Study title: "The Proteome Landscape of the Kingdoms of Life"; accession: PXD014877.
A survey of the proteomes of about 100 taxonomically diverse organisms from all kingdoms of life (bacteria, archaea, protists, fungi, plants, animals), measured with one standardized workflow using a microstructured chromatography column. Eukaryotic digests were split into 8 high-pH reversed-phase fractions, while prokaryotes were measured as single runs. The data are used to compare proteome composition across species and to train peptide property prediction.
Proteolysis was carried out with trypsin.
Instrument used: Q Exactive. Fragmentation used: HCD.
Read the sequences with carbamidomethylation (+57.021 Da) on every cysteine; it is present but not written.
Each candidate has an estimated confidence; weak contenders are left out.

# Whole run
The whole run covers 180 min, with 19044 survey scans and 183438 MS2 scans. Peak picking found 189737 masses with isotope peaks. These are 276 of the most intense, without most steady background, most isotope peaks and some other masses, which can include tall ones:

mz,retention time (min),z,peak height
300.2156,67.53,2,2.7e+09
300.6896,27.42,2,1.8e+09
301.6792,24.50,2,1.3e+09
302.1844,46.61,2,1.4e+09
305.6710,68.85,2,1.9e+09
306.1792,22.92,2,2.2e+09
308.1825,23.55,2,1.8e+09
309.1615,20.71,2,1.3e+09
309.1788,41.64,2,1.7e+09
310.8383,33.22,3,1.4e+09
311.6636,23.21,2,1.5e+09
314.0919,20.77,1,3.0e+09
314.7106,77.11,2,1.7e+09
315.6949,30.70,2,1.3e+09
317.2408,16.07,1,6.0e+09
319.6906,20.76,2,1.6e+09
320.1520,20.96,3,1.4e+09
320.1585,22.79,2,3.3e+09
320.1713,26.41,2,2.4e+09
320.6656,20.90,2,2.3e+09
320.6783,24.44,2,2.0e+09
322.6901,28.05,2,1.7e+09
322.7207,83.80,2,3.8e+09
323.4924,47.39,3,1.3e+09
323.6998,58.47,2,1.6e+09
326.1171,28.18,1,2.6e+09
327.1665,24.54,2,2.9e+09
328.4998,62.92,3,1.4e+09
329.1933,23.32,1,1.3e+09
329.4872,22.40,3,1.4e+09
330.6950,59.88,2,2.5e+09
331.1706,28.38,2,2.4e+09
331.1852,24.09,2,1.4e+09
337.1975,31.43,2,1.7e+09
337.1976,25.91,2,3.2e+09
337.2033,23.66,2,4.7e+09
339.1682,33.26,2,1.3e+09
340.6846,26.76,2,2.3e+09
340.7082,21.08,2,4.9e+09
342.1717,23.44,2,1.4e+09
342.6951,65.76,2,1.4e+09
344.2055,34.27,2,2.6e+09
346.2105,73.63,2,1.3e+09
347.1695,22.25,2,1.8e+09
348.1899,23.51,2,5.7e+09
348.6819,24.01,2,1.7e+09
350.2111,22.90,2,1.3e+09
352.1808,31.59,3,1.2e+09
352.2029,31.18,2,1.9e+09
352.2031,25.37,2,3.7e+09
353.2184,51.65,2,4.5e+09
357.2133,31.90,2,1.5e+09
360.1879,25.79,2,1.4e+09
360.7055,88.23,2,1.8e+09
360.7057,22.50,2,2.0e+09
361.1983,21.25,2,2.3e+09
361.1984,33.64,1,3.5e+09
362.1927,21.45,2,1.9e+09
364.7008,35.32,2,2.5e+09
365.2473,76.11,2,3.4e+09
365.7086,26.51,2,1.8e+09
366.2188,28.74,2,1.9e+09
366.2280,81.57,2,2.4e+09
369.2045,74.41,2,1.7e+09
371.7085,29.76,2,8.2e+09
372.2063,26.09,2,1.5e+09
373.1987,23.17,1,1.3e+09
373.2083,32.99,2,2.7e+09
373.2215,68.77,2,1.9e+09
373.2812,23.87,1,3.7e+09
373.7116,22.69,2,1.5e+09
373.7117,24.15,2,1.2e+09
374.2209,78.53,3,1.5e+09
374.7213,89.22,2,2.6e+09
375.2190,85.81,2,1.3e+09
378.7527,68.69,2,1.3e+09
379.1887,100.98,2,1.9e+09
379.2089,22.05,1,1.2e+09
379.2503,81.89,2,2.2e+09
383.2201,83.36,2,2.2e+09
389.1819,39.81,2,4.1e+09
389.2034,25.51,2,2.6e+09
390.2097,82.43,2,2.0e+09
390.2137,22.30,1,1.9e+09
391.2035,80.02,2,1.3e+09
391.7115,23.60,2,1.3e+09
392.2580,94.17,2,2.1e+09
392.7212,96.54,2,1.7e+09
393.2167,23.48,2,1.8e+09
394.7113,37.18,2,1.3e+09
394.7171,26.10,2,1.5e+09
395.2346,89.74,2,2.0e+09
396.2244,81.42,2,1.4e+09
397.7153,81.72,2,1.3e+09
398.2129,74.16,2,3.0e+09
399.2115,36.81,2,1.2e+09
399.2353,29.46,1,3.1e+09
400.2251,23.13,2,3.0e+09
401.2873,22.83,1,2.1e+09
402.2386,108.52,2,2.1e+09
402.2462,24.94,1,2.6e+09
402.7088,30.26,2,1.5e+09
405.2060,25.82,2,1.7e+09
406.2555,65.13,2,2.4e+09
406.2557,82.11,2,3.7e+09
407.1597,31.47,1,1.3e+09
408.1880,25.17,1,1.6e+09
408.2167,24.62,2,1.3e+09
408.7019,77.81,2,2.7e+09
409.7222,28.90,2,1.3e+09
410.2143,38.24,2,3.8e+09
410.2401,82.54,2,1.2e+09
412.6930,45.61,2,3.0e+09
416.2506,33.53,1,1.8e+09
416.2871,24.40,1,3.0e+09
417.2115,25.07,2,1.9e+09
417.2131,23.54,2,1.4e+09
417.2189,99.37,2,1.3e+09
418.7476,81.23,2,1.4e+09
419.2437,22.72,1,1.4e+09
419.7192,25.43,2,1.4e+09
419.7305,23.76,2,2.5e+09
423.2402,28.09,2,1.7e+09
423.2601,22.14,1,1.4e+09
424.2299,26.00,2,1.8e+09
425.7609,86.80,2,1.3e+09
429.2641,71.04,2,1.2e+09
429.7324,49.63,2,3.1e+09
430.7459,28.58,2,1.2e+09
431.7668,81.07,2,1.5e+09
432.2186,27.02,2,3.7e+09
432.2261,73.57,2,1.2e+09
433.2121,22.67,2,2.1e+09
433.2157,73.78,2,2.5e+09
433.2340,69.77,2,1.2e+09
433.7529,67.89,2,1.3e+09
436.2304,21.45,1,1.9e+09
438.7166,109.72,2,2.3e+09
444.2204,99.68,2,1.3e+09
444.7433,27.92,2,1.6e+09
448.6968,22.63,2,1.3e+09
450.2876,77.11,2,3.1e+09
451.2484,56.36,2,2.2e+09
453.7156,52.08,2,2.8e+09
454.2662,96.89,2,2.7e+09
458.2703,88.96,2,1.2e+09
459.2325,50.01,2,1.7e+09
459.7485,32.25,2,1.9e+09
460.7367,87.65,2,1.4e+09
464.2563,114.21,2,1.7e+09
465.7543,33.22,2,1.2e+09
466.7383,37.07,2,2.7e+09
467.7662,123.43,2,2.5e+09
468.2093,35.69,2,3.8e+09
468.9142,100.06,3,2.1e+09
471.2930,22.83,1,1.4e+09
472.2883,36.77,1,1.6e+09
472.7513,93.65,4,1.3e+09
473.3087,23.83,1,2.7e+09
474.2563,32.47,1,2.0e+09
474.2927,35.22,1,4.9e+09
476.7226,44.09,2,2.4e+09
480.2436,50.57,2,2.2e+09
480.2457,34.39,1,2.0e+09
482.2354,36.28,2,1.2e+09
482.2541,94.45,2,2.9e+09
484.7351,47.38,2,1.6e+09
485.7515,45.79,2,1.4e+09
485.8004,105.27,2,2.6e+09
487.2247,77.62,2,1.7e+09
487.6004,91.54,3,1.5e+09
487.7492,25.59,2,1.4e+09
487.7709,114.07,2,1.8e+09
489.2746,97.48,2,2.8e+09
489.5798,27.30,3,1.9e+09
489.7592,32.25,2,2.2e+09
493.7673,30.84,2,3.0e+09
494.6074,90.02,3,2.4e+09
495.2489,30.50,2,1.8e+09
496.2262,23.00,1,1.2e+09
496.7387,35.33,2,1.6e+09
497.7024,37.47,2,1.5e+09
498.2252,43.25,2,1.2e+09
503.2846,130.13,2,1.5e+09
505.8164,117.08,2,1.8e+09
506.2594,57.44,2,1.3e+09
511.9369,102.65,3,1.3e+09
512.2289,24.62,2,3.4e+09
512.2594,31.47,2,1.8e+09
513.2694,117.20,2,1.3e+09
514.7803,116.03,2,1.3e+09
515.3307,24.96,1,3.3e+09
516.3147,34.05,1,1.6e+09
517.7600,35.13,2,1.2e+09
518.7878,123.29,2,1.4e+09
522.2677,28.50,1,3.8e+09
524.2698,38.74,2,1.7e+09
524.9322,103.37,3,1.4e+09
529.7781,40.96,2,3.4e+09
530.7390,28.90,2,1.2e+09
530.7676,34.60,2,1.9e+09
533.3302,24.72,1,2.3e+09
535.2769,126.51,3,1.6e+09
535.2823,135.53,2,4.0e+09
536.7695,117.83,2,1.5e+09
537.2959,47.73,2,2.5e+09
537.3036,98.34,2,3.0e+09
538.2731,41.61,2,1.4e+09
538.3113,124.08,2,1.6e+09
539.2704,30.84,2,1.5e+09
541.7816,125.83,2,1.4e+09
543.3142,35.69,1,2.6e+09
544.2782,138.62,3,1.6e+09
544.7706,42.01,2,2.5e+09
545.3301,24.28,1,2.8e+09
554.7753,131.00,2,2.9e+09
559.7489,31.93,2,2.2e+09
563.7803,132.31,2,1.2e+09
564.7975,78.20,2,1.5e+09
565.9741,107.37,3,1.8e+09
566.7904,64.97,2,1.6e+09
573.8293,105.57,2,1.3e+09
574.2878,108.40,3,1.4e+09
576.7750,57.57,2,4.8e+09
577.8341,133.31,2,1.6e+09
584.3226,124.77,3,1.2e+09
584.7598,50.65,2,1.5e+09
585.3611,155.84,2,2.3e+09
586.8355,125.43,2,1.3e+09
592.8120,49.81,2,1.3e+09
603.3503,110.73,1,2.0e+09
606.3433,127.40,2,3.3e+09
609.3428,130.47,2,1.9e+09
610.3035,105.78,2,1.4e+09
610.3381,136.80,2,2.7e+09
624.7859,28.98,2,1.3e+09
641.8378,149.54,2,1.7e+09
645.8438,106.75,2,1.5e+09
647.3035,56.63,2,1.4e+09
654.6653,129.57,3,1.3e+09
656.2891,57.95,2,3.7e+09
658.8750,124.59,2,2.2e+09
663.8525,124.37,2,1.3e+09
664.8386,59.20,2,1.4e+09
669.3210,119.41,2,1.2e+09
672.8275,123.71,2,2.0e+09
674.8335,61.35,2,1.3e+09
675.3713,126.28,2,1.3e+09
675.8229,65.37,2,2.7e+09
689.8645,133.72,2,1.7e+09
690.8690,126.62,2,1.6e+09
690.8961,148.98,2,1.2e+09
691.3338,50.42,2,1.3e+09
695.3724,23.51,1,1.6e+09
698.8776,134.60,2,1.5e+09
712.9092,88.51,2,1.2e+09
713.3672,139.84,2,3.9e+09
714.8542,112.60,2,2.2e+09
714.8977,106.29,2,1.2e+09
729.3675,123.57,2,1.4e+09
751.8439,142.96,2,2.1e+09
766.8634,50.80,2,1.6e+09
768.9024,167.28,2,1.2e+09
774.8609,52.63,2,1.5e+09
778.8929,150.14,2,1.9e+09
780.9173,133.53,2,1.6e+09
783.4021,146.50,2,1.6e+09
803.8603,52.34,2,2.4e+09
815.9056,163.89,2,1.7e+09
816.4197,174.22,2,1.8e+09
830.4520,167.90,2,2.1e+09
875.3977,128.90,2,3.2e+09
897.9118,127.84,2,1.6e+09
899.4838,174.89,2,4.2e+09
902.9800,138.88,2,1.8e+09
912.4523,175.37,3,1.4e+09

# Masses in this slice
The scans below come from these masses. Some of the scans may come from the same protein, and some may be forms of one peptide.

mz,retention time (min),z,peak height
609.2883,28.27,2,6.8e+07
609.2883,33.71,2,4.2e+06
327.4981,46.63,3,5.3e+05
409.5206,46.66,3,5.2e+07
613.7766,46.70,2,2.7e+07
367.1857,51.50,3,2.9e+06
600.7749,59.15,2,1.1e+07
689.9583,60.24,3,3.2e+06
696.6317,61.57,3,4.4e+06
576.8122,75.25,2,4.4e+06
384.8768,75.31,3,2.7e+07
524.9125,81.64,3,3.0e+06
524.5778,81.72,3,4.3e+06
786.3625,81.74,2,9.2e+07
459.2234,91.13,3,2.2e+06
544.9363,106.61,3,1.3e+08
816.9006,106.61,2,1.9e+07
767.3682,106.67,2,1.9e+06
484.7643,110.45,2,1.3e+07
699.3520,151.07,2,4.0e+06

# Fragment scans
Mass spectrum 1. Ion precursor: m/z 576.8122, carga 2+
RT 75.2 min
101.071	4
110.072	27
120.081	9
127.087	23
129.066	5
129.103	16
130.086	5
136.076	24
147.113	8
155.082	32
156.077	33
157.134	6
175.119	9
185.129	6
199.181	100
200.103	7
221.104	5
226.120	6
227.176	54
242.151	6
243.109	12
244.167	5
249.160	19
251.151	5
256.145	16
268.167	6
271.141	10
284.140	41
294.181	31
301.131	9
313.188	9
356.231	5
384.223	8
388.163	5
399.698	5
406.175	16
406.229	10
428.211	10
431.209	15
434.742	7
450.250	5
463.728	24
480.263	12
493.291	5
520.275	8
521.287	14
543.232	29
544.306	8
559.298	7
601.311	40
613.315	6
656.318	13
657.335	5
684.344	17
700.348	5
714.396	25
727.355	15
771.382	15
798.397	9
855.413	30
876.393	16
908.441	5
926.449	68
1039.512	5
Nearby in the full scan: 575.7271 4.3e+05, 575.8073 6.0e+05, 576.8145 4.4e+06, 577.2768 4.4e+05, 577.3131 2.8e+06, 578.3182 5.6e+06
Fragment assignments: 156.077 y1+ +H; 243.109 y2+ +S; 406.175 y3+ +Y; 543.232 y4+ +H; 656.318 y5+ +I; 727.355 y6+ +A; 798.397 y7+ +A; 399.698 y7++; 855.413 y8+ +G; 428.211 y8++; 926.449 y9+ +A; 463.728 y9++; 520.275 y10++ +L; 227.176 b2+ +LL; 388.163 y3-H2O+; 908.441 y9-H2O+; 199.181 a2+; 101.071 internal AG-CO; 129.066 internal AG; 157.134 internal LA-CO; 185.129 internal LA; 200.103 internal AGA; 242.151 internal LAG; 251.151 internal IH; 271.141 internal AGAA; 301.131 internal HY; 313.188 internal LAGA; 110.072 immonium H; 136.076 immonium Y
Peptide call: LLAGAAIHYSH
Posterior probability: 99%
Next best: none
Source protein: CDK5 regulatory subunit associated protein 3 (CDK5RAP3, A0A8V0ZNV5)

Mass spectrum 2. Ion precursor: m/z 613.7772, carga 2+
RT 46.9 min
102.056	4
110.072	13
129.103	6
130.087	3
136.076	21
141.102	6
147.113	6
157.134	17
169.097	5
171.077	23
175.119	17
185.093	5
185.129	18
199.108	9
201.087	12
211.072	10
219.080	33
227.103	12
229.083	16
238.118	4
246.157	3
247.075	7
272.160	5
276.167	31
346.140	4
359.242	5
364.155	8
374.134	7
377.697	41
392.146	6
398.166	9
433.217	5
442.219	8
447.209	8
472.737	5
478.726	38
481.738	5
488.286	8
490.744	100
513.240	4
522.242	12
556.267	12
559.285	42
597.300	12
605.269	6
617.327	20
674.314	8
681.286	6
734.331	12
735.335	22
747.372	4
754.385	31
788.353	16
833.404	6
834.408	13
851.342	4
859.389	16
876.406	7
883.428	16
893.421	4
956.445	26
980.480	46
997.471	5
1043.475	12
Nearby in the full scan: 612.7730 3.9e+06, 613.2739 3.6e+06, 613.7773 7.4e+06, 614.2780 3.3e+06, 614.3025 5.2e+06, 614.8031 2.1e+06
Fragment assignments: 175.119 y1+ +R; 246.157 y2+ +A; 359.242 y3+ +I; 488.286 y4+ +E; 617.327 y5+ +E; 754.385 y6+ +H; 377.697 y6++; 883.428 y7+ +E; 442.219 y7++; 980.480 y8+ +P; 490.744 y8++; 556.267 y9++ +M; 247.075 b2+ +DM; 433.217 y7-H2O++; 481.738 y8-H2O++; 219.080 a2+; 605.269 p-NH3++; 199.108 internal PE-CO; 227.103 internal PE; 735.335 internal PEHEEI; 102.056 immonium E; 110.072 immonium H
Peptide call: DMPEHEEIAR
Posterior probability: 99%
Next best: none
Source protein: CDK5 regulatory subunit associated protein 3 (CDK5RAP3, A0A8V0ZNV5)
Probably co-isolated: ALSPANDPADTR, charge 2, m/z 614.30; its peaks: 185.129 b2+; 272.160 b3+; 276.167 y2+; 559.285 y5+; 674.314 y6+; 788.353 y7+; 859.389 y8+; 956.445 y9+; 1043.475 y10+

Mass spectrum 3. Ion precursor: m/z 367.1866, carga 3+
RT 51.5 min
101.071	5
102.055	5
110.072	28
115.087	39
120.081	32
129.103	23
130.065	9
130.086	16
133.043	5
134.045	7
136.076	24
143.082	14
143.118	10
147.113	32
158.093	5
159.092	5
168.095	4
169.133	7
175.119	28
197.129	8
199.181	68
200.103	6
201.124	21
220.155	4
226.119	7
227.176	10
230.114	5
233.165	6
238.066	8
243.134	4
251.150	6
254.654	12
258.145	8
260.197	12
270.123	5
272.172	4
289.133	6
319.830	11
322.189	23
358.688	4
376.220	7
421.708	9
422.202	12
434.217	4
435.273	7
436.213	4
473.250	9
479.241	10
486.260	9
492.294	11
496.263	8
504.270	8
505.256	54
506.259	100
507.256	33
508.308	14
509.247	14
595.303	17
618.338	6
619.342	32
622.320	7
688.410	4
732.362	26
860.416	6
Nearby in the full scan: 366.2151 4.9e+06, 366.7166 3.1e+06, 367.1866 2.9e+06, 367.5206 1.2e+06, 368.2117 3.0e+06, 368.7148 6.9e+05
Fragment assignments: 175.119 y1+ +R; 322.189 y2+ +F; 435.273 y3+ +L; 595.303 y4+ +C; 732.362 y5+ +H; 860.416 y6+ +Q; 479.241 y7++ +P; 319.830 y7+++; 143.082 b2+ +AA; 505.256 b5+ +PQH; 158.093 y1-NH3+; 422.202 y6-NH3++; 115.087 a2+; 434.217 internal APQH; 101.071 immonium Q; 110.072 immonium H; 120.081 immonium F; 133.043 immonium C(cam)
Peptide call: AAPQHCLFR
Posterior probability: 99%
Next best: none
Source protein: 2',5'-phosphodiesterase 12 (PDE12, A0A8V1A6Z8)

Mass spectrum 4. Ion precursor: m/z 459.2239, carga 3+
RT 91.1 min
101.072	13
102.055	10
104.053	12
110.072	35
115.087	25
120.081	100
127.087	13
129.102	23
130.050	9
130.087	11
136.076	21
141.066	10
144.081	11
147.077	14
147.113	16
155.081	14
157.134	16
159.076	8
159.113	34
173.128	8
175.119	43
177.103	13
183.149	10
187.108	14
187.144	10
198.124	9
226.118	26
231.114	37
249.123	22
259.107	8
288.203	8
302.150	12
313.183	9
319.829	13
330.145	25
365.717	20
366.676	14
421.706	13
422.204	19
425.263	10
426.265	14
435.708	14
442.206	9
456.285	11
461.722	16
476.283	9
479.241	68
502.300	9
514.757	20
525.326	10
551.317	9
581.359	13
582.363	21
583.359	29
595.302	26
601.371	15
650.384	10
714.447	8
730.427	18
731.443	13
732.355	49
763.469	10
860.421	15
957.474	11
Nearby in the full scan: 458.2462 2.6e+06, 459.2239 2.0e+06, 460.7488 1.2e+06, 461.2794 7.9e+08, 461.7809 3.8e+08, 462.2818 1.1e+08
Compared with scan 3, the neutral mass is about 276.11 Da heavier. Recurring here: that scan's y1+, y4+, y5+, y6+ and y7++.
Fragment assignments: 175.119 y1+ +R; 595.302 y4+ +CLF; 732.355 y5+ +H; 860.421 y6+ +Q; 957.474 y7+ +P; 479.241 y7++; 514.757 y8++ +A; 422.204 y6-NH3++; 259.107 b2-H2O+; 330.145 b3-H2O+; 102.055 a1+; 249.123 a2+; 101.072 immonium Q; 110.072 immonium H; 120.081 immonium F
Peptide call: EFAAPQHCLFR
Posterior probability: 98%
Next best: none
Source protein: 2',5'-phosphodiesterase 12 (PDE12, A0A8V1A6Z8)

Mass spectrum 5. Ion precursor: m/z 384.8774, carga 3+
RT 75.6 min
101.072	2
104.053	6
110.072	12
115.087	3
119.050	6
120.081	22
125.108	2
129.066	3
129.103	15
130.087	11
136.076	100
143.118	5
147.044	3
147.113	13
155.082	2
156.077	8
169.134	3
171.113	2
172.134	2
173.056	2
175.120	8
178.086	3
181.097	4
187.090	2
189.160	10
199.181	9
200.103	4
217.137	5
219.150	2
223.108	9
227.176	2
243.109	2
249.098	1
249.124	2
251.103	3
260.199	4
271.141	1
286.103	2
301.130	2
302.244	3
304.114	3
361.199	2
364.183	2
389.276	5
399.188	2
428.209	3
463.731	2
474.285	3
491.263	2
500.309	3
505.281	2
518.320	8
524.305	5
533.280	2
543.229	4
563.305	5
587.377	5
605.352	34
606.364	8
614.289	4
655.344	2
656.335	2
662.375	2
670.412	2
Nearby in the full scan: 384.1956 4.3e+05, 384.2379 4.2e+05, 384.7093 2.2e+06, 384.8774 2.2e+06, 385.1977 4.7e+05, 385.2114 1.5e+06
The same neutral mass as scan 1, in a different charge state and at about the same time. The peaks in common include that scan's b2+, y1+, y2+, y4+, y8++ and y9++.
Fragment assignments: 156.077 y1+ +H; 243.109 y2+ +S; 543.229 y4+ +HY; 364.183 y6++ +AI; 428.209 y8++ +GA; 463.731 y9++ +A; 227.176 b2+ +LL; 199.181 a2+; 200.103 internal AGA; 271.141 internal AGAA; 110.072 immonium H; 136.076 immonium Y
Peptide call: LLAGAAIHYSH
Posterior probability: 55%
Next best: another sequence or form 45%
Source protein: CDK5 regulatory subunit associated protein 3 (CDK5RAP3, A0A8V0ZNV5), if the peptide is right

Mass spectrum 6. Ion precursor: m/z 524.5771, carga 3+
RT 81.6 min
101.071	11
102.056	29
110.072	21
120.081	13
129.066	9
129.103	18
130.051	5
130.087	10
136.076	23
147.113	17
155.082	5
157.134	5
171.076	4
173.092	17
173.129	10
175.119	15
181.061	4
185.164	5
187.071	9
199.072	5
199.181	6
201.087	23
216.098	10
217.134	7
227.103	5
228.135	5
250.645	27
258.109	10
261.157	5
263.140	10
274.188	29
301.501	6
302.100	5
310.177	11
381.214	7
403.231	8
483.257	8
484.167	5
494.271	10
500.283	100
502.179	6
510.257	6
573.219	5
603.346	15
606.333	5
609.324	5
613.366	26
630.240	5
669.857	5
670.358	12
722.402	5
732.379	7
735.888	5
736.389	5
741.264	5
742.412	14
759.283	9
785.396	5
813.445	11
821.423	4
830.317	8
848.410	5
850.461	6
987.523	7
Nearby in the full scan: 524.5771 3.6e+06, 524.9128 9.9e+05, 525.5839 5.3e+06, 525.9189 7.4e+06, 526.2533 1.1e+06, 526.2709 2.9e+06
Fragment assignments: 175.119 y1+ +R; 274.188 y2+ +V; 403.231 y3+ +E; 500.283 y4+ +P; 250.645 y4++; 613.366 y5+ +L; 742.412 y6+ +E; 813.445 y7+ +A; 201.087 b2+ +AE; 502.179 b5+ +DGE; 573.219 b6+ +A; 630.240 b7+ +G; 759.283 b8+ +E; 830.317 b9+ +A; 483.257 y4-NH3+; 484.167 b5-H2O+; 741.264 b8-H2O+; 173.092 a2+; 101.071 internal AG-CO; 129.066 internal AG; 187.071 internal GE; 227.103 internal PE; 258.109 internal GEA; 302.100 internal EDG; 102.056 immonium E
Peptide call: AEDGEAGEAELPEVR
Posterior probability: 99%
Next best: none
Source protein: 2',5'-phosphodiesterase 12 (PDE12, A0A8V1A6Z8)

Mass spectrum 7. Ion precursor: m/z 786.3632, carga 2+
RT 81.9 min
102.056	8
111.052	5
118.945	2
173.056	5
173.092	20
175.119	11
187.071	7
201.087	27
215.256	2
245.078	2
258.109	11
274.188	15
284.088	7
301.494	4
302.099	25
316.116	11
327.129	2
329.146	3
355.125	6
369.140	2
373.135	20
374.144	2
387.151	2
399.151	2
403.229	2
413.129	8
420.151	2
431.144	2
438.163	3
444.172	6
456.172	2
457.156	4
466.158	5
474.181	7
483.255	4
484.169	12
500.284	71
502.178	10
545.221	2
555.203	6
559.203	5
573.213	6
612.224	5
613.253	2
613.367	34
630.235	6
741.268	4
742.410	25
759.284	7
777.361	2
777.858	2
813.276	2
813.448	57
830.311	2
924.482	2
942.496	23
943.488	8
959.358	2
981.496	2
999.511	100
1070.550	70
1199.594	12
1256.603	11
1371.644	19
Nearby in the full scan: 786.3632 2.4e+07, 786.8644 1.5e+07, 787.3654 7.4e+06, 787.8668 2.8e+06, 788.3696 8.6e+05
The same neutral mass as scan 6, in a different charge state and at about the same time. The peaks in common include scan 6's b9+, y1+, y2+, y3+, y4+, y5+, y6+ and y7+.
Fragment assignments: 175.119 y1+ +R; 274.188 y2+ +V; 403.229 y3+ +E; 500.284 y4+ +P; 613.367 y5+ +L; 742.410 y6+ +E; 813.448 y7+ +A; 942.496 y8+ +E; 999.511 y9+ +G; 1070.550 y10+ +A; 1199.594 y11+ +E; 1256.603 y12+ +G; 1371.644 y13+ +D; 201.087 b2+ +AE; 316.116 b3+ +D; 373.135 b4+ +G; 502.178 b5+ +E; 573.213 b6+ +A; 630.235 b7+ +G; 759.284 b8+ +E; 830.311 b9+ +A; 959.358 b10+ +E; 483.255 y4-NH3+; 924.482 y8-H2O+; 981.496 y9-H2O+; 355.125 b4-H2O+; 484.169 b5-H2O+; 555.203 b6-H2O+; 612.224 b7-H2O+; 741.268 b8-H2O+; 173.092 a2+; 474.181 a5+; 545.221 a6+; 777.361 p-H2O++; 777.858 p-NH3++; 173.056 internal DG; 187.071 internal GE; 245.078 internal ED; 258.109 internal GEA; 284.088 internal EDG-H2O; 302.099 internal EDG; 329.146 internal AGEA; 387.151 internal EAGE; 431.144 internal EDGE; 102.056 immonium E
Peptide call: AEDGEAGEAELPEVR
Posterior probability: 99%
Next best: none
Source protein: 2',5'-phosphodiesterase 12 (PDE12, A0A8V1A6Z8)

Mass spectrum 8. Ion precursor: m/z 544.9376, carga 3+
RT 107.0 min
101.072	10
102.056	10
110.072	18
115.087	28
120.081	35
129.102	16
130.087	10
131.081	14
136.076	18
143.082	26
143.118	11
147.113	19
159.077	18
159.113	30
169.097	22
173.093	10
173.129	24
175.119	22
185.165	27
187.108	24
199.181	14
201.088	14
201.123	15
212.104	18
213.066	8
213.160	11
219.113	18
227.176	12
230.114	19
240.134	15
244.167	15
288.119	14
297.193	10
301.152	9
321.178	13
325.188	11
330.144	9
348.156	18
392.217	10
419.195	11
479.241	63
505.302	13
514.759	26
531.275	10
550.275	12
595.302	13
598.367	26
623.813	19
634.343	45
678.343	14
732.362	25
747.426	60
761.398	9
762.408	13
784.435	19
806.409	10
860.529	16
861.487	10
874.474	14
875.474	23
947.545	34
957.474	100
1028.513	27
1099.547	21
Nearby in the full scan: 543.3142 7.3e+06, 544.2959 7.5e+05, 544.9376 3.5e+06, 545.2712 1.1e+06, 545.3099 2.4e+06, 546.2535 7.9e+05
Relative to scan 4, the neutral mass is about 257.14 Da heavier. Recurring here: that scan's y1+, y4+, y5+, y7+, y7++ and y8++.
Fragment assignments: 175.119 y1+ +R; 595.302 y4+ +CLF; 732.362 y5+ +H; 957.474 y7+ +PQ; 479.241 y7++; 1028.513 y8+ +A; 514.759 y8++; 1099.547 y9+ +A; 550.275 y9++; 623.813 y10++ +F; 187.108 b2+ +VS; 169.097 b2-H2O+; 240.134 b3-H2O+; 159.113 a2+; 288.119 internal SAE; 330.144 internal AEF-H2O; 348.156 internal AEF; 419.195 internal AEFA; 101.072 immonium Q; 102.056 immonium E; 110.072 immonium H; 120.081 immonium F
Peptide call: VSAEFAAPQHCLFR
Posterior probability: 99%
Next best: none
Source protein: 2',5'-phosphodiesterase 12 (PDE12, A0A8V1A6Z8)

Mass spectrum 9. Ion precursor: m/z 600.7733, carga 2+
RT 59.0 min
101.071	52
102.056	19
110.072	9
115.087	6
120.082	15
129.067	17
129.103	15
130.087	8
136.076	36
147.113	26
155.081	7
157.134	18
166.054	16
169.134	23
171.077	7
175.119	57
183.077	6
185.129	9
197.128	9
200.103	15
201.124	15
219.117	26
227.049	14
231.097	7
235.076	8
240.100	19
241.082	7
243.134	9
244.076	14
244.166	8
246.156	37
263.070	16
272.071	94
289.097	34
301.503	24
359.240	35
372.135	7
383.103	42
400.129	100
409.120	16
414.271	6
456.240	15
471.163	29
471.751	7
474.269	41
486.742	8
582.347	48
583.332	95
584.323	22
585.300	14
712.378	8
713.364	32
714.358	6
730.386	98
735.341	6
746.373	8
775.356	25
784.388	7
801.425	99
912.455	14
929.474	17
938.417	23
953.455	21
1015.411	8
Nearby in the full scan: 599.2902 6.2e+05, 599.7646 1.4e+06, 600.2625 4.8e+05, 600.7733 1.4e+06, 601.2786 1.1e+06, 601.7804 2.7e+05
Fragment assignments: 175.119 y1+ +R; 246.156 y2+ +A; 359.240 y3+ +L; 474.269 y4+ +D; 730.386 y6+ +QQ; 801.425 y7+ +A; 929.474 y8+ +Q; 272.071 b2+ +CQ(-17.03); 400.129 b3+ +Q; 471.163 b4+ +A; 585.300 y5-NH3+; 712.378 y6-H2O+; 713.364 y6-NH3+; 784.388 y7-NH3+; 912.455 y8-NH3+; 456.240 y8-H2O++; 383.103 b3-NH3+; 244.076 a2+; 372.135 a3+; 157.134 internal LA-CO; 185.129 internal LA; 200.103 internal QA; 240.100 internal Q(-17.03)Q; 101.071 immonium Q
Peptide call: CQ(-17.03)QAQQDLAR
Posterior probability: 40%
Next best: CQQ(-17.03)AQQDLAR 35%; another sequence or form 25%
Source protein: CDK5 regulatory subunit associated protein 3 (CDK5RAP3, A0A8V0ZNV5), if the peptide is right

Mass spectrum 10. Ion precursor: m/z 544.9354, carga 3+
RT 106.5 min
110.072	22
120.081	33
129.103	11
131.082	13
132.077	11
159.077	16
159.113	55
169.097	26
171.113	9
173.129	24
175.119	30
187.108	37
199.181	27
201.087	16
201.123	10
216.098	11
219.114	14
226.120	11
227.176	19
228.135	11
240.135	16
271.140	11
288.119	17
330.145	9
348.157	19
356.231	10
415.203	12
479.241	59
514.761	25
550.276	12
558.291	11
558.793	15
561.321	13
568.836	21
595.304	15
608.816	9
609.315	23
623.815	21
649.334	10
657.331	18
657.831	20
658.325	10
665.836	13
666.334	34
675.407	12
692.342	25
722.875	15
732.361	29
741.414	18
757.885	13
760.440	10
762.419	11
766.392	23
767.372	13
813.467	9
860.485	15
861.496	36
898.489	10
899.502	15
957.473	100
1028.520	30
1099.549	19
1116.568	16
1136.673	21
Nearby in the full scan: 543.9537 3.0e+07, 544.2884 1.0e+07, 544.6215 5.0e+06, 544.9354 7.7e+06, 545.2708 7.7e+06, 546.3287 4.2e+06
Same precursor as scan 8. Recurring here: that scan's y5+, y7+, y7++, y8+, y8++, y9+, y9++ and y10++.
Fragment assignments: 175.119 y1+ +R; 595.304 y4+ +CLF; 732.361 y5+ +H; 957.473 y7+ +PQ; 479.241 y7++; 1028.520 y8+ +A; 514.761 y8++; 1099.549 y9+ +A; 550.276 y9++; 623.815 y10++ +F; 767.372 y13++ +SAE; 187.108 b2+ +VS; 169.097 b2-H2O+; 240.135 b3-H2O+; 658.325 b7-H2O+; 159.113 a2+; 131.082 internal SA-CO; 159.077 internal SA; 201.087 internal AE; 219.114 internal FA; 226.120 internal PQ; 288.119 internal SAE; 330.145 internal AEF-H2O; 348.157 internal AEF; 110.072 immonium H; 120.081 immonium F
Peptide call: VSAEFAAPQHCLFR
Posterior probability: 99%
Next best: none
Source protein: 2',5'-phosphodiesterase 12 (PDE12, A0A8V1A6Z8)

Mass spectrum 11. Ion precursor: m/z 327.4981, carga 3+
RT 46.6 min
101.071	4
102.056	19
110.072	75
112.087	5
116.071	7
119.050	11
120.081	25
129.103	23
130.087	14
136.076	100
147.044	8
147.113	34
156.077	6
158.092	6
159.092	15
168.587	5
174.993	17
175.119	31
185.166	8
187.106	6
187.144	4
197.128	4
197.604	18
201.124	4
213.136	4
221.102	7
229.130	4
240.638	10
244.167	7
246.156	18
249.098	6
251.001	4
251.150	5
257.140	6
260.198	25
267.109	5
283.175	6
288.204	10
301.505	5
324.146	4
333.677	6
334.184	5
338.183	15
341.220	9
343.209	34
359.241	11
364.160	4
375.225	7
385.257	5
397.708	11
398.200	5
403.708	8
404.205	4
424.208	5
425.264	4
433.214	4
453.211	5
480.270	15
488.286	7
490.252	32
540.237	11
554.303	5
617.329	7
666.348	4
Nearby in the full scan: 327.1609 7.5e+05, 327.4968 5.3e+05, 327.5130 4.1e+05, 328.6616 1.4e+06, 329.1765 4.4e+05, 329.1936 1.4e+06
Relative to scan 2, the neutral mass is about 246.07 Da lighter. Shared peaks include scan 2's y1+, y2+, y3+, y4+ and y5+.
Fragment assignments: 175.119 y1+ +R; 246.156 y2+ +A; 359.241 y3+ +I; 488.286 y4+ +E; 617.329 y5+ +E; 364.160 b3+ +PEH; 158.092 y1-NH3+; 229.130 y2-NH3+; 433.214 y7-H2O++; 102.056 immonium E; 110.072 immonium H; 112.087 immonium R-NH3
Peptide call: PEHEEIAR
Posterior probability: 85%
Next best: another sequence or form 15%
Source protein: CDK5 regulatory subunit associated protein 3 (CDK5RAP3, A0A8V0ZNV5)

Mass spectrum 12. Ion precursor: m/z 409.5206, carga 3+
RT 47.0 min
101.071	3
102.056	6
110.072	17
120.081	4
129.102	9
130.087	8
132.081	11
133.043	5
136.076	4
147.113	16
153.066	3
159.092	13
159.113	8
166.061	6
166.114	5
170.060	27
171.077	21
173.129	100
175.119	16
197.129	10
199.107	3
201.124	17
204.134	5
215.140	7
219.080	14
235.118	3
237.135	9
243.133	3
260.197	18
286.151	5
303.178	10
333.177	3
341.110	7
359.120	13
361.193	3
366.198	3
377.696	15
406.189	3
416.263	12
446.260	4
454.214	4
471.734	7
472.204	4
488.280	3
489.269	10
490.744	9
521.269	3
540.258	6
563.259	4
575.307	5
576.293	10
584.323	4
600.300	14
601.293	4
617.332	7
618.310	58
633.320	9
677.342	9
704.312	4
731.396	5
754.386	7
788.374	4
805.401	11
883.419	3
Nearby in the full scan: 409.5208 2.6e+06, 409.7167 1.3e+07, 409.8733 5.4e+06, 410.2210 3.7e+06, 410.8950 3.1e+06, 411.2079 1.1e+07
The same neutral mass as scan 2, at another charge and at about the same time. Shared peaks include scan 2's y1+, y4+, y5+, y6+, y6++, y7+ and y8++.
Fragment assignments: 175.119 y1+ +R; 488.280 y4+ +EIA; 617.332 y5+ +E; 754.386 y6+ +H; 377.696 y6++; 883.419 y7+ +E; 490.744 y8++ +P; 600.300 y5-NH3+; 219.080 a2+; 102.056 immonium E; 110.072 immonium H
Peptide call: DMPEHEEIAR
Posterior probability: 99%
Next best: none
Source protein: CDK5 regulatory subunit associated protein 3 (CDK5RAP3, A0A8V0ZNV5)

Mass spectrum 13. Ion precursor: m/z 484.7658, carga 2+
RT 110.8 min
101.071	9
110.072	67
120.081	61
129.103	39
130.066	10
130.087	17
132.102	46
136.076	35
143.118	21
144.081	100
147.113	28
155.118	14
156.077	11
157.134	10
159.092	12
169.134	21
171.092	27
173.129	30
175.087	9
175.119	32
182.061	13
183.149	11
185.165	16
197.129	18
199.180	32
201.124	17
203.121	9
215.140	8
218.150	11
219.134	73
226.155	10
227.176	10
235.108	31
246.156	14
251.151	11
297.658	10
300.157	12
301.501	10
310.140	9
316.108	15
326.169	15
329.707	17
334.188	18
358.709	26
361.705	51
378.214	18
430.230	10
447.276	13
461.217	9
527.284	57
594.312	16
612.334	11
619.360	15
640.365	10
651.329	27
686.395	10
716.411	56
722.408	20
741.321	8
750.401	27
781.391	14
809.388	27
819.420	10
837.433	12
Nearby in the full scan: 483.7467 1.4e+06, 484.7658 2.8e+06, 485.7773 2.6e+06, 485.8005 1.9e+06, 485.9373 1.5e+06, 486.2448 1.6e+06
Fragment assignments: 132.102 y1+ +L; 219.134 y2+ +S; 197.129 b2+ +PV; 334.188 b3+ +H; 447.276 b4+ +L; 594.312 b5+ +M(+15.99); 297.658 b5++; 651.329 b6+ +G; 326.169 b6++; 750.401 b7+ +V; 837.433 b8+ +S; 201.124 y2-H2O+; 819.420 b8-H2O+; 169.134 a2+; 722.408 a7+; 110.072 immonium H
Peptide call: PVHLM(+15.99)GVSL
Posterior probability: 99%
Next best: none
Source protein: CDK5 regulatory subunit associated protein 3 (CDK5RAP3, A0A8V0ZNV5)

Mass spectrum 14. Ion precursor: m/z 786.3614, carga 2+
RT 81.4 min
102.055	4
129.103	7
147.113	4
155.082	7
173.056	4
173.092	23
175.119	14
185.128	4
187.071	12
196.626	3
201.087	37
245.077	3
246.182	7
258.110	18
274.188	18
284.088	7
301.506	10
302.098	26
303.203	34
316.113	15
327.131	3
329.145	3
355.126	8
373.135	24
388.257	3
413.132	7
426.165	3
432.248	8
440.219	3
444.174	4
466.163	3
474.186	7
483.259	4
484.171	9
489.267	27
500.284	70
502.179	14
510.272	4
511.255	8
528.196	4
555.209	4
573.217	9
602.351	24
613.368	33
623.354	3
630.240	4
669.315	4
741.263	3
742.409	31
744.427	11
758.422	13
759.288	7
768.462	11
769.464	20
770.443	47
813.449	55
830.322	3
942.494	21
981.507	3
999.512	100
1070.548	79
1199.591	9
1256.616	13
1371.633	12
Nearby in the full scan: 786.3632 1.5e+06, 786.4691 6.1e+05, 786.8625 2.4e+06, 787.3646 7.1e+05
The same neutral mass as scan 6, at another charge and at about the same time. Recurring here: that scan's b8+, b9+, y1+, y2+, y4+, y5+, y6+ and y7+.
Fragment assignments: 175.119 y1+ +R; 274.188 y2+ +V; 500.284 y4+ +PE; 613.368 y5+ +L; 742.409 y6+ +E; 813.449 y7+ +A; 942.494 y8+ +E; 999.512 y9+ +G; 1070.548 y10+ +A; 1199.591 y11+ +E; 1256.616 y12+ +G; 1371.633 y13+ +D; 201.087 b2+ +AE; 316.113 b3+ +D; 373.135 b4+ +G; 502.179 b5+ +E; 573.217 b6+ +A; 630.240 b7+ +G; 759.288 b8+ +E; 830.322 b9+ +A; 483.259 y4-NH3+; 981.507 y9-H2O+; 355.126 b4-H2O+; 484.171 b5-H2O+; 555.209 b6-H2O+; 741.263 b8-H2O+; 173.092 a2+; 474.186 a5+; 173.056 internal DG; 187.071 internal GE; 245.077 internal ED; 258.110 internal GEA; 284.088 internal EDG-H2O; 302.098 internal EDG; 329.145 internal AGEA; 102.055 immonium E
Peptide call: AEDGEAGEAELPEVR
Posterior probability: 99%
Next best: none
Source protein: 2',5'-phosphodiesterase 12 (PDE12, A0A8V1A6Z8)

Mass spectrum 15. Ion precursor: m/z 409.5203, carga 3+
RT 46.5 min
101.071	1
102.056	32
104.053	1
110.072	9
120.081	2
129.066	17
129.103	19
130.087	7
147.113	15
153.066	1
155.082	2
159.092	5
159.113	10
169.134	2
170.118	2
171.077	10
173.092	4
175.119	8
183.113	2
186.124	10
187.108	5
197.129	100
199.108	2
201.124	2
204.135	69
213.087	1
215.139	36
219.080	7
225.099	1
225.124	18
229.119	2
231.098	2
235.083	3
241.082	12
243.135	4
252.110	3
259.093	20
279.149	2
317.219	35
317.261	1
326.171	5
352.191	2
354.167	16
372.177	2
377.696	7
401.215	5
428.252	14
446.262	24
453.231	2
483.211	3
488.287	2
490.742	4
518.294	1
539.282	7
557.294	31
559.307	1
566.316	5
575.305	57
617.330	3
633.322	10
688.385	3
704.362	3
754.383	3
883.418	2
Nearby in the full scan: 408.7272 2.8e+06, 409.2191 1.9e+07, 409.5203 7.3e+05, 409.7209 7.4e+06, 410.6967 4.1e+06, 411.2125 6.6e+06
Same neutral mass as scan 2, at another charge and at about the same time. The peaks in common include scan 2's y1+, y4+, y5+, y6+, y6++, y7+ and y8++.
Fragment assignments: 175.119 y1+ +R; 488.287 y4+ +EIA; 617.330 y5+ +E; 754.383 y6+ +H; 377.696 y6++; 883.418 y7+ +E; 490.742 y8++ +P; 219.080 a2+; 102.056 immonium E; 104.053 immonium M; 110.072 immonium H
Peptide call: DMPEHEEIAR
Posterior probability: 90%
Next best: none
Source protein: CDK5 regulatory subunit associated protein 3 (CDK5RAP3, A0A8V0ZNV5)

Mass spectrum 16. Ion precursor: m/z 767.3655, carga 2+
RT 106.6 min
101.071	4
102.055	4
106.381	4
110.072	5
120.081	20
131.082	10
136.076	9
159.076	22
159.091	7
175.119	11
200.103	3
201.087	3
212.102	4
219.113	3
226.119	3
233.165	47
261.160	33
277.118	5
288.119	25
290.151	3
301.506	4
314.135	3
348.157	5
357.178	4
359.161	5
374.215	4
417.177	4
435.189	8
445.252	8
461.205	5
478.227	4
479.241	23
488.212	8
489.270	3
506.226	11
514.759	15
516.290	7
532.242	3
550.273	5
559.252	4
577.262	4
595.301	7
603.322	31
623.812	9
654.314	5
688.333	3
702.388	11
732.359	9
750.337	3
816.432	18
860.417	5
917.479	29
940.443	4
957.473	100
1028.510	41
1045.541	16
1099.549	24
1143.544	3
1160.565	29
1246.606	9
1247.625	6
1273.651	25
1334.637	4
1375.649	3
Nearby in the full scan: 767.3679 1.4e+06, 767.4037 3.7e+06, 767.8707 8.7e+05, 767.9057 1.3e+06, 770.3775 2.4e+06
Against scan 10, this peptide measures about 99.07 Da lighter. The peaks in common include scan 10's y5+, y7+, y7++, y8+, y8++, y9+, y9++ and y10++.
Fragment assignments: 175.119 y1+ +R; 595.301 y4+ +CLF; 732.359 y5+ +H; 860.417 y6+ +Q; 957.473 y7+ +P; 479.241 y7++; 1028.510 y8+ +A; 514.759 y8++; 1099.549 y9+ +A; 550.273 y9++; 1246.606 y10+ +F; 623.812 y10++; 1375.649 y11+ +E; 688.333 y11++; 159.076 b2+ +SA; 288.119 b3+ +E; 435.189 b4+ +F; 506.226 b5+ +A; 577.262 b6+ +A; 940.443 y7-NH3+; 417.177 b4-H2O+; 488.212 b5-H2O+; 559.252 b6-H2O+; 131.082 a2+; 478.227 a5+; 201.087 internal AE; 219.113 internal FA; 226.119 internal PQ; 233.165 internal LF-CO; 261.160 internal LF; 277.118 internal EF; 290.151 internal FAA; 348.157 internal AEF; 101.071 immonium Q; 102.055 immonium E; 110.072 immonium H; 120.081 immonium F
Peptide call: SAEFAAPQHCLFR
Posterior probability: 99%
Next best: none
Source protein: 2',5'-phosphodiesterase 12 (PDE12, A0A8V1A6Z8)

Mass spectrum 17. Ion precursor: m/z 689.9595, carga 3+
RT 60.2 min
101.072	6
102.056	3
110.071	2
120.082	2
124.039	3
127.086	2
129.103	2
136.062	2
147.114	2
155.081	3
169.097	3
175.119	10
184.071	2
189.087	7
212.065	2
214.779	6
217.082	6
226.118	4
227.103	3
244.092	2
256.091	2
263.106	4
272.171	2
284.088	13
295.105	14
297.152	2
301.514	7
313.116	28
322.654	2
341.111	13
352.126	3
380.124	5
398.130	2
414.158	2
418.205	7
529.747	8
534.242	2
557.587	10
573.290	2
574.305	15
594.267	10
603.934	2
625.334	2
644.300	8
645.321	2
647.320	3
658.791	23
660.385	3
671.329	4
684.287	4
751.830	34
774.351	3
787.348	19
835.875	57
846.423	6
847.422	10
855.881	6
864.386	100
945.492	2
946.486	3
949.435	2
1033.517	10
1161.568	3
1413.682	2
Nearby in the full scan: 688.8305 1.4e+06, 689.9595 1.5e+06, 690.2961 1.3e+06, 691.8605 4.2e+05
Fragment assignments: 175.119 y1+ +R; 418.205 y4+ +GGE; 644.300 y6+ +PE; 322.654 y6++; 529.747 y9++ +ERE; 594.267 y10++ +E; 658.791 y11++ +E; 751.830 y12++ +W; 787.348 y13++ +A; 835.875 y14++ +P; 864.386 y15++ +G; 212.065 b3+ +GD(-18.01)G; 341.111 b4+ +E; 398.130 b5+ +G; 380.124 b5-H2O+; 184.071 a3+; 313.116 a4+; 684.287 p-NH3+++; 127.086 internal GP-CO; 155.081 internal GP; 169.097 internal PA; 226.118 internal GPA; 227.103 internal EP; 244.092 internal GEG; 284.088 internal D(-18.01)GE; 102.056 immonium E
Peptide call: GD(-18.01)GEGPAWEEEREPEGGER
Posterior probability: 75%
Next best: GDGE(-18.01)GPAWEEEREPEGGER 10%; another sequence or form 15%
Source protein: 2',5'-phosphodiesterase 12 (PDE12, A0A8V1A6Z8)

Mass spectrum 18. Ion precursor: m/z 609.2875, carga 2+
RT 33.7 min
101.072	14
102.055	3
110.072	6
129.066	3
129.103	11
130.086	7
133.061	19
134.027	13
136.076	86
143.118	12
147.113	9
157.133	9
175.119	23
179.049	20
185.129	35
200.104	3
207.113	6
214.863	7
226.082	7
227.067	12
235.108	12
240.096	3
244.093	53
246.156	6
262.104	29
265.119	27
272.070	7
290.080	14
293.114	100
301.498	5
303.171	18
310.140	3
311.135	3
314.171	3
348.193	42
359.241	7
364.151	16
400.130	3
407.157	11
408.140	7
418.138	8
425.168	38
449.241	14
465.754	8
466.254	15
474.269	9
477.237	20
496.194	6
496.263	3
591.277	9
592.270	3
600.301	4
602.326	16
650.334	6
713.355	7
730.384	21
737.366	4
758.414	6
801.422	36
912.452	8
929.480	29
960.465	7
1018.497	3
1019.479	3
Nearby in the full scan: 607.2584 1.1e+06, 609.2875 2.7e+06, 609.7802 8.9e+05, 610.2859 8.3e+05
Fragment assignments: 175.119 y1+ +R; 246.156 y2+ +A; 359.241 y3+ +L; 474.269 y4+ +D; 602.326 y5+ +Q; 730.384 y6+ +Q; 801.422 y7+ +A; 929.480 y8+ +Q; 713.355 y6-NH3+; 912.452 y8-NH3+; 272.070 b2-NH3+; 400.130 b3-NH3+; 101.072 immonium Q
Peptide call: CQQAQQDLAR
Posterior probability: 99%
Next best: none
Source protein: CDK5 regulatory subunit associated protein 3 (CDK5RAP3, A0A8V0ZNV5)

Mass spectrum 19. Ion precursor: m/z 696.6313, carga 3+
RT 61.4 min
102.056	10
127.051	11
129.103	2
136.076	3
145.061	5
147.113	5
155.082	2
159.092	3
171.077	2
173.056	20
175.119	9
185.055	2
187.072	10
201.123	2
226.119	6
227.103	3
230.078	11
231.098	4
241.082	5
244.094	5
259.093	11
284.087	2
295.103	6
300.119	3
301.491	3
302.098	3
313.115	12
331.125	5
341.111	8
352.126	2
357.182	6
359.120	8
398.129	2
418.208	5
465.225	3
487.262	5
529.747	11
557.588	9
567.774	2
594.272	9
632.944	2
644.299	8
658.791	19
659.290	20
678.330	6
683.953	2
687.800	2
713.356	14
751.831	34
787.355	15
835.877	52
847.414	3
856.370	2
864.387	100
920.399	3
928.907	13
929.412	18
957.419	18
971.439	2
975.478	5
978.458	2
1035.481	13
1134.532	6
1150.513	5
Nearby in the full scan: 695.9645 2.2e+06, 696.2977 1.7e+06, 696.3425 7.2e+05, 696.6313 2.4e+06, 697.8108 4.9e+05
Fragment assignments: 175.119 y1+ +R; 418.208 y4+ +GGE; 644.299 y6+ +PE; 465.225 y8++ +RE; 529.747 y9++ +E; 594.272 y10++ +E; 658.791 y11++ +E; 751.831 y12++ +W; 787.355 y13++ +A; 835.877 y14++ +P; 864.387 y15++ +G; 928.907 y16++ +E; 957.419 y17++ +G; 173.056 b2+ +GD; 230.078 b3+ +G; 359.120 b4+ +E; 920.399 y16-NH3++; 341.111 b4-H2O+; 398.129 b5-H2O+; 145.061 a2+; 331.125 a4+; 155.082 internal GP; 187.072 internal GE; 226.119 internal GPA; 227.103 internal EP; 231.098 internal EE-CO; 241.082 internal EE-H2O; 244.094 internal GEG; 259.093 internal EE; 284.087 internal DGE-H2O; 302.098 internal DGE; 102.056 immonium E; 159.092 immonium W; 659.290 y11++ 13C; 929.412 y16++ 13C
Peptide call: GDGEGPAWEEEREPEGGER as its M+2 isotope
Posterior probability: 99%
Next best: none
Source protein: 2',5'-phosphodiesterase 12 (PDE12, A0A8V1A6Z8)

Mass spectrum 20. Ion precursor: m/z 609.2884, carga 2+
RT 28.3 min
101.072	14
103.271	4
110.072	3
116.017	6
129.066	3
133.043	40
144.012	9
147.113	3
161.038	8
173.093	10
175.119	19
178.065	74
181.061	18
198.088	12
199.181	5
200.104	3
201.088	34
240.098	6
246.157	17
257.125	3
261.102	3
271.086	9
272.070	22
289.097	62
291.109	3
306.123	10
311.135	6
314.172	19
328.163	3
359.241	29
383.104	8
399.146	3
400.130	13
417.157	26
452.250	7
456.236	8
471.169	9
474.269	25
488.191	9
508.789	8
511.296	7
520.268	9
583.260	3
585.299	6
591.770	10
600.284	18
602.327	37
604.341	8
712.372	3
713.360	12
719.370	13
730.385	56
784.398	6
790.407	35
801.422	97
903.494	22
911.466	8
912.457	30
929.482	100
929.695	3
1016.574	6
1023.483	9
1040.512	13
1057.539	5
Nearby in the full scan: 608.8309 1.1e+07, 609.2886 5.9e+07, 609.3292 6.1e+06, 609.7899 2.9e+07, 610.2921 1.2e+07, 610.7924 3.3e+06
Same precursor as scan 18, but 5 min earlier. Recurring here: scan 18's y1+, y2+, y3+, y4+, y5+, y6+, y7+ and y8+.
Fragment assignments: 175.119 y1+ +R; 246.157 y2+ +A; 359.241 y3+ +L; 474.269 y4+ +D; 602.327 y5+ +Q; 730.385 y6+ +Q; 801.422 y7+ +A; 929.482 y8+ +Q; 1057.539 y9+ +Q; 289.097 b2+ +CQ; 417.157 b3+ +Q; 488.191 b4+ +A; 585.299 y5-NH3+; 712.372 y6-H2O+; 713.360 y6-NH3+; 784.398 y7-NH3+; 911.466 y8-H2O+; 912.457 y8-NH3+; 456.236 y8-H2O++; 1040.512 y9-NH3+; 520.268 y9-H2O++; 271.086 b2-H2O+; 272.070 b2-NH3+; 399.146 b3-H2O+; 400.130 b3-NH3+; 471.169 b4-NH3+; 133.043 a1+; 261.102 a2+; 600.284 p-H2O++; 200.104 internal QA; 257.125 internal QQ; 328.163 internal QQA; 101.072 immonium Q
Peptide call: CQQAQQDLAR
Posterior probability: 99%
Next best: none
Source protein: CDK5 regulatory subunit associated protein 3 (CDK5RAP3, A0A8V0ZNV5)

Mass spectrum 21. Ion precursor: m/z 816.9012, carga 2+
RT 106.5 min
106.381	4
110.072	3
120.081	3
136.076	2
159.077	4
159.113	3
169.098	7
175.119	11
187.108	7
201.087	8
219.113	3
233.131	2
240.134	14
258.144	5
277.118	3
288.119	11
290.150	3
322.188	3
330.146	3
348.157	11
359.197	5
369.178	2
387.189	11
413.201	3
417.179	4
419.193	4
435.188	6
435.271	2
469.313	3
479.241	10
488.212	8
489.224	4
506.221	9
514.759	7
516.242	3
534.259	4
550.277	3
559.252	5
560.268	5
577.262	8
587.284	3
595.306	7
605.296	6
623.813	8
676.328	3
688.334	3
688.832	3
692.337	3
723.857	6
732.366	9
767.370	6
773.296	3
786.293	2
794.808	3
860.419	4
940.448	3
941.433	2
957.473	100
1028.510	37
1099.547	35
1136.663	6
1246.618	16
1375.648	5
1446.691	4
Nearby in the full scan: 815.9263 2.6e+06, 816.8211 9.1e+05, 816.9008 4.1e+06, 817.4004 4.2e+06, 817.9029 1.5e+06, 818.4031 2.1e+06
Same neutral mass as scan 8, in a different charge state and at about the same time. The peaks in common include scan 8's y5+, y7+, y7++, y8+, y8++, y9+, y9++ and y10++.
Fragment assignments: 175.119 y1+ +R; 322.188 y2+ +F; 435.271 y3+ +L; 595.306 y4+ +C; 732.366 y5+ +H; 860.419 y6+ +Q; 957.473 y7+ +P; 479.241 y7++; 1028.510 y8+ +A; 514.759 y8++; 1099.547 y9+ +A; 550.277 y9++; 1246.618 y10+ +F; 623.813 y10++; 1375.648 y11+ +E; 688.334 y11++; 1446.691 y12+ +A; 723.857 y12++; 767.370 y13++ +S; 187.108 b2+ +VS; 258.144 b3+ +A; 387.189 b4+ +E; 534.259 b5+ +F; 605.296 b6+ +A; 676.328 b7+ +A; 940.448 y7-NH3+; 169.098 b2-H2O+; 240.134 b3-H2O+; 369.178 b4-H2O+; 516.242 b5-H2O+; 587.284 b6-H2O+; 159.113 a2+; 159.077 internal SA; 201.087 internal AE; 219.113 internal FA; 277.118 internal EF; 288.119 internal SAE; 290.150 internal FAA; 330.146 internal AEF-H2O; 348.157 internal AEF; 419.193 internal AEFA; 435.188 internal SAEF; 110.072 immonium H; 120.081 immonium F; 688.832 y11++ 13C
Peptide call: VSAEFAAPQHCLFR
Posterior probability: 99%
Next best: none
Source protein: 2',5'-phosphodiesterase 12 (PDE12, A0A8V1A6Z8)

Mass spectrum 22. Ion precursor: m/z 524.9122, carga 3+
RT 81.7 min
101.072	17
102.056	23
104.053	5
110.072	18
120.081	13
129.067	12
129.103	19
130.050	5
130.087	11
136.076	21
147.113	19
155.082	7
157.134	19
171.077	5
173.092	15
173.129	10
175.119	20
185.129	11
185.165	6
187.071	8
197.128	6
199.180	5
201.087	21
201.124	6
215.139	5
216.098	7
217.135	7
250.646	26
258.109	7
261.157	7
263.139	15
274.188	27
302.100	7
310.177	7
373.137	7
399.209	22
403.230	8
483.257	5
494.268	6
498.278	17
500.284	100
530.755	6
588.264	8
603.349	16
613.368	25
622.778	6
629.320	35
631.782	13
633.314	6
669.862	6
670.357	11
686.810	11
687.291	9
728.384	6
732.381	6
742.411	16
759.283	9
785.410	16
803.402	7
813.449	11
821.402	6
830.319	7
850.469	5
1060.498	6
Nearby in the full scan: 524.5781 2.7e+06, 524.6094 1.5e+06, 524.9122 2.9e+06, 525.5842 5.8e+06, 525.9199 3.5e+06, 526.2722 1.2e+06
Fragment assignments: 175.119 y1+ +R; 274.188 y2+ +V; 403.230 y3+ +E; 500.284 y4+ +P; 250.646 y4++; 613.368 y5+ +L; 742.411 y6+ +E; 813.449 y7+ +A; 201.087 b2+ +AE; 373.137 b4+ +DG; 759.283 b8+; 830.319 b9+ +A; 483.257 y4-NH3+; 173.092 a2+; 258.109 internal GEA; 302.100 internal EDG; 102.056 immonium E
Peptide call: AEDGEAGEAELPEVR as its M+1 isotope
Posterior probability: 99%
Next best: none
Source protein: 2',5'-phosphodiesterase 12 (PDE12, A0A8V1A6Z8)

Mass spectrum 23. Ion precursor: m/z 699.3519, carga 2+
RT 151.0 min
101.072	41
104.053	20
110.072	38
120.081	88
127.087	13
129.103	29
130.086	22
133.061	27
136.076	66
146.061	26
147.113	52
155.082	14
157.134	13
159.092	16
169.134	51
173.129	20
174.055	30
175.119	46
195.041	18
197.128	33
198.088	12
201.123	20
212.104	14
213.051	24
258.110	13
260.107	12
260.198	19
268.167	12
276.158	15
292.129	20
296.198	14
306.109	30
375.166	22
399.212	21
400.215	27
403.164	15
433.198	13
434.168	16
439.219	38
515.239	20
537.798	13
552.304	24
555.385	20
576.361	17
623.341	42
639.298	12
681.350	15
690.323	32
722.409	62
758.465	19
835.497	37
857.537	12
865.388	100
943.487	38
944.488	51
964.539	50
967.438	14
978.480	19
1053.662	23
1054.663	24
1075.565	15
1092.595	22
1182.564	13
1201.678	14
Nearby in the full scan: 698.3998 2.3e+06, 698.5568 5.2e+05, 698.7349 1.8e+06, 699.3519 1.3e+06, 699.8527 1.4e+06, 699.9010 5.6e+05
Fragment assignments: 147.113 y1+ +K; 276.158 y2+ +E; 439.219 y3+ +Y; 552.304 y4+ +L; 623.341 y5+ +A; 722.409 y6+ +V; 835.497 y7+ +I; 964.539 y8+ +E; 1092.595 y9+ +Q; 306.109 b2+ +DW(+3.99); 434.168 b3+ +Q; 129.103 y1-H2O+; 130.086 y1-NH3+; 1075.565 y9-NH3+; 537.798 y9-H2O++; 101.072 immonium Q; 136.076 immonium Y; 159.092 immonium W
Peptide call: DW(+3.99)QEIVALYEK
Posterior probability: 90%
Next best: none
Source protein: CDK5 regulatory subunit associated protein 3 (CDK5RAP3, A0A8V0ZNV5)

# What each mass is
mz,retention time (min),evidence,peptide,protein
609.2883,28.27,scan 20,CQQAQQDLAR,CDK5RAP3
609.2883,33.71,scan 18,CQQAQQDLAR,CDK5RAP3
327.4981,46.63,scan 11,PEHEEIAR,CDK5RAP3
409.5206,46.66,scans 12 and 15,DMPEHEEIAR,CDK5RAP3
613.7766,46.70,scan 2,DMPEHEEIAR,CDK5RAP3
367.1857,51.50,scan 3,AAPQHCLFR,PDE12
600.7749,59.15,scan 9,CQ(-17.03)QAQQDLAR (only a guess),"CDK5RAP3, if the peptide is right"
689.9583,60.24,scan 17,GD(-18.01)GEGPAWEEEREPEGGER (site uncertain),PDE12
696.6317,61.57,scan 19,GDGEGPAWEEEREPEGGER as its M+2 isotope,PDE12
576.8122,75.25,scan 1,LLAGAAIHYSH,CDK5RAP3
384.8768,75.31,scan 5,LLAGAAIHYSH (uncertain),"CDK5RAP3, if the peptide is right"
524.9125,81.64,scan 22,AEDGEAGEAELPEVR as its M+1 isotope,PDE12
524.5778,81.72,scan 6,AEDGEAGEAELPEVR,PDE12
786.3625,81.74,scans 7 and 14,AEDGEAGEAELPEVR,PDE12
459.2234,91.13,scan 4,EFAAPQHCLFR,PDE12
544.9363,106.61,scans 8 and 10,VSAEFAAPQHCLFR,PDE12
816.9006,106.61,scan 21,VSAEFAAPQHCLFR,PDE12
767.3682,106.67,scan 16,SAEFAAPQHCLFR,PDE12
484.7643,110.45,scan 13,PVHLM(+15.99)GVSL,CDK5RAP3
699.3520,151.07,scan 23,DW(+3.99)QEIVALYEK,CDK5RAP3

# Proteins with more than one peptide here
- Scans 1, 2, 11, 12, 13, 15, 18, 20 and 23: 6 peptides of CDK5 regulatory subunit associated protein 3 (CDK5RAP3, A0A8V0ZNV5). These scans cover residues 176-196, 225-235, 265-274 and 628-636 of its 636 residues. Scans 5 and 9 may belong here too.
- Scans 3, 4, 6, 7, 8, 10, 14, 16, 17, 19, 21 and 22: 6 peptides of 2',5'-phosphodiesterase 12 (PDE12, A0A8V1A6Z8). These scans cover residues 91-105, 165-178 and 187-205 of its 584 residues.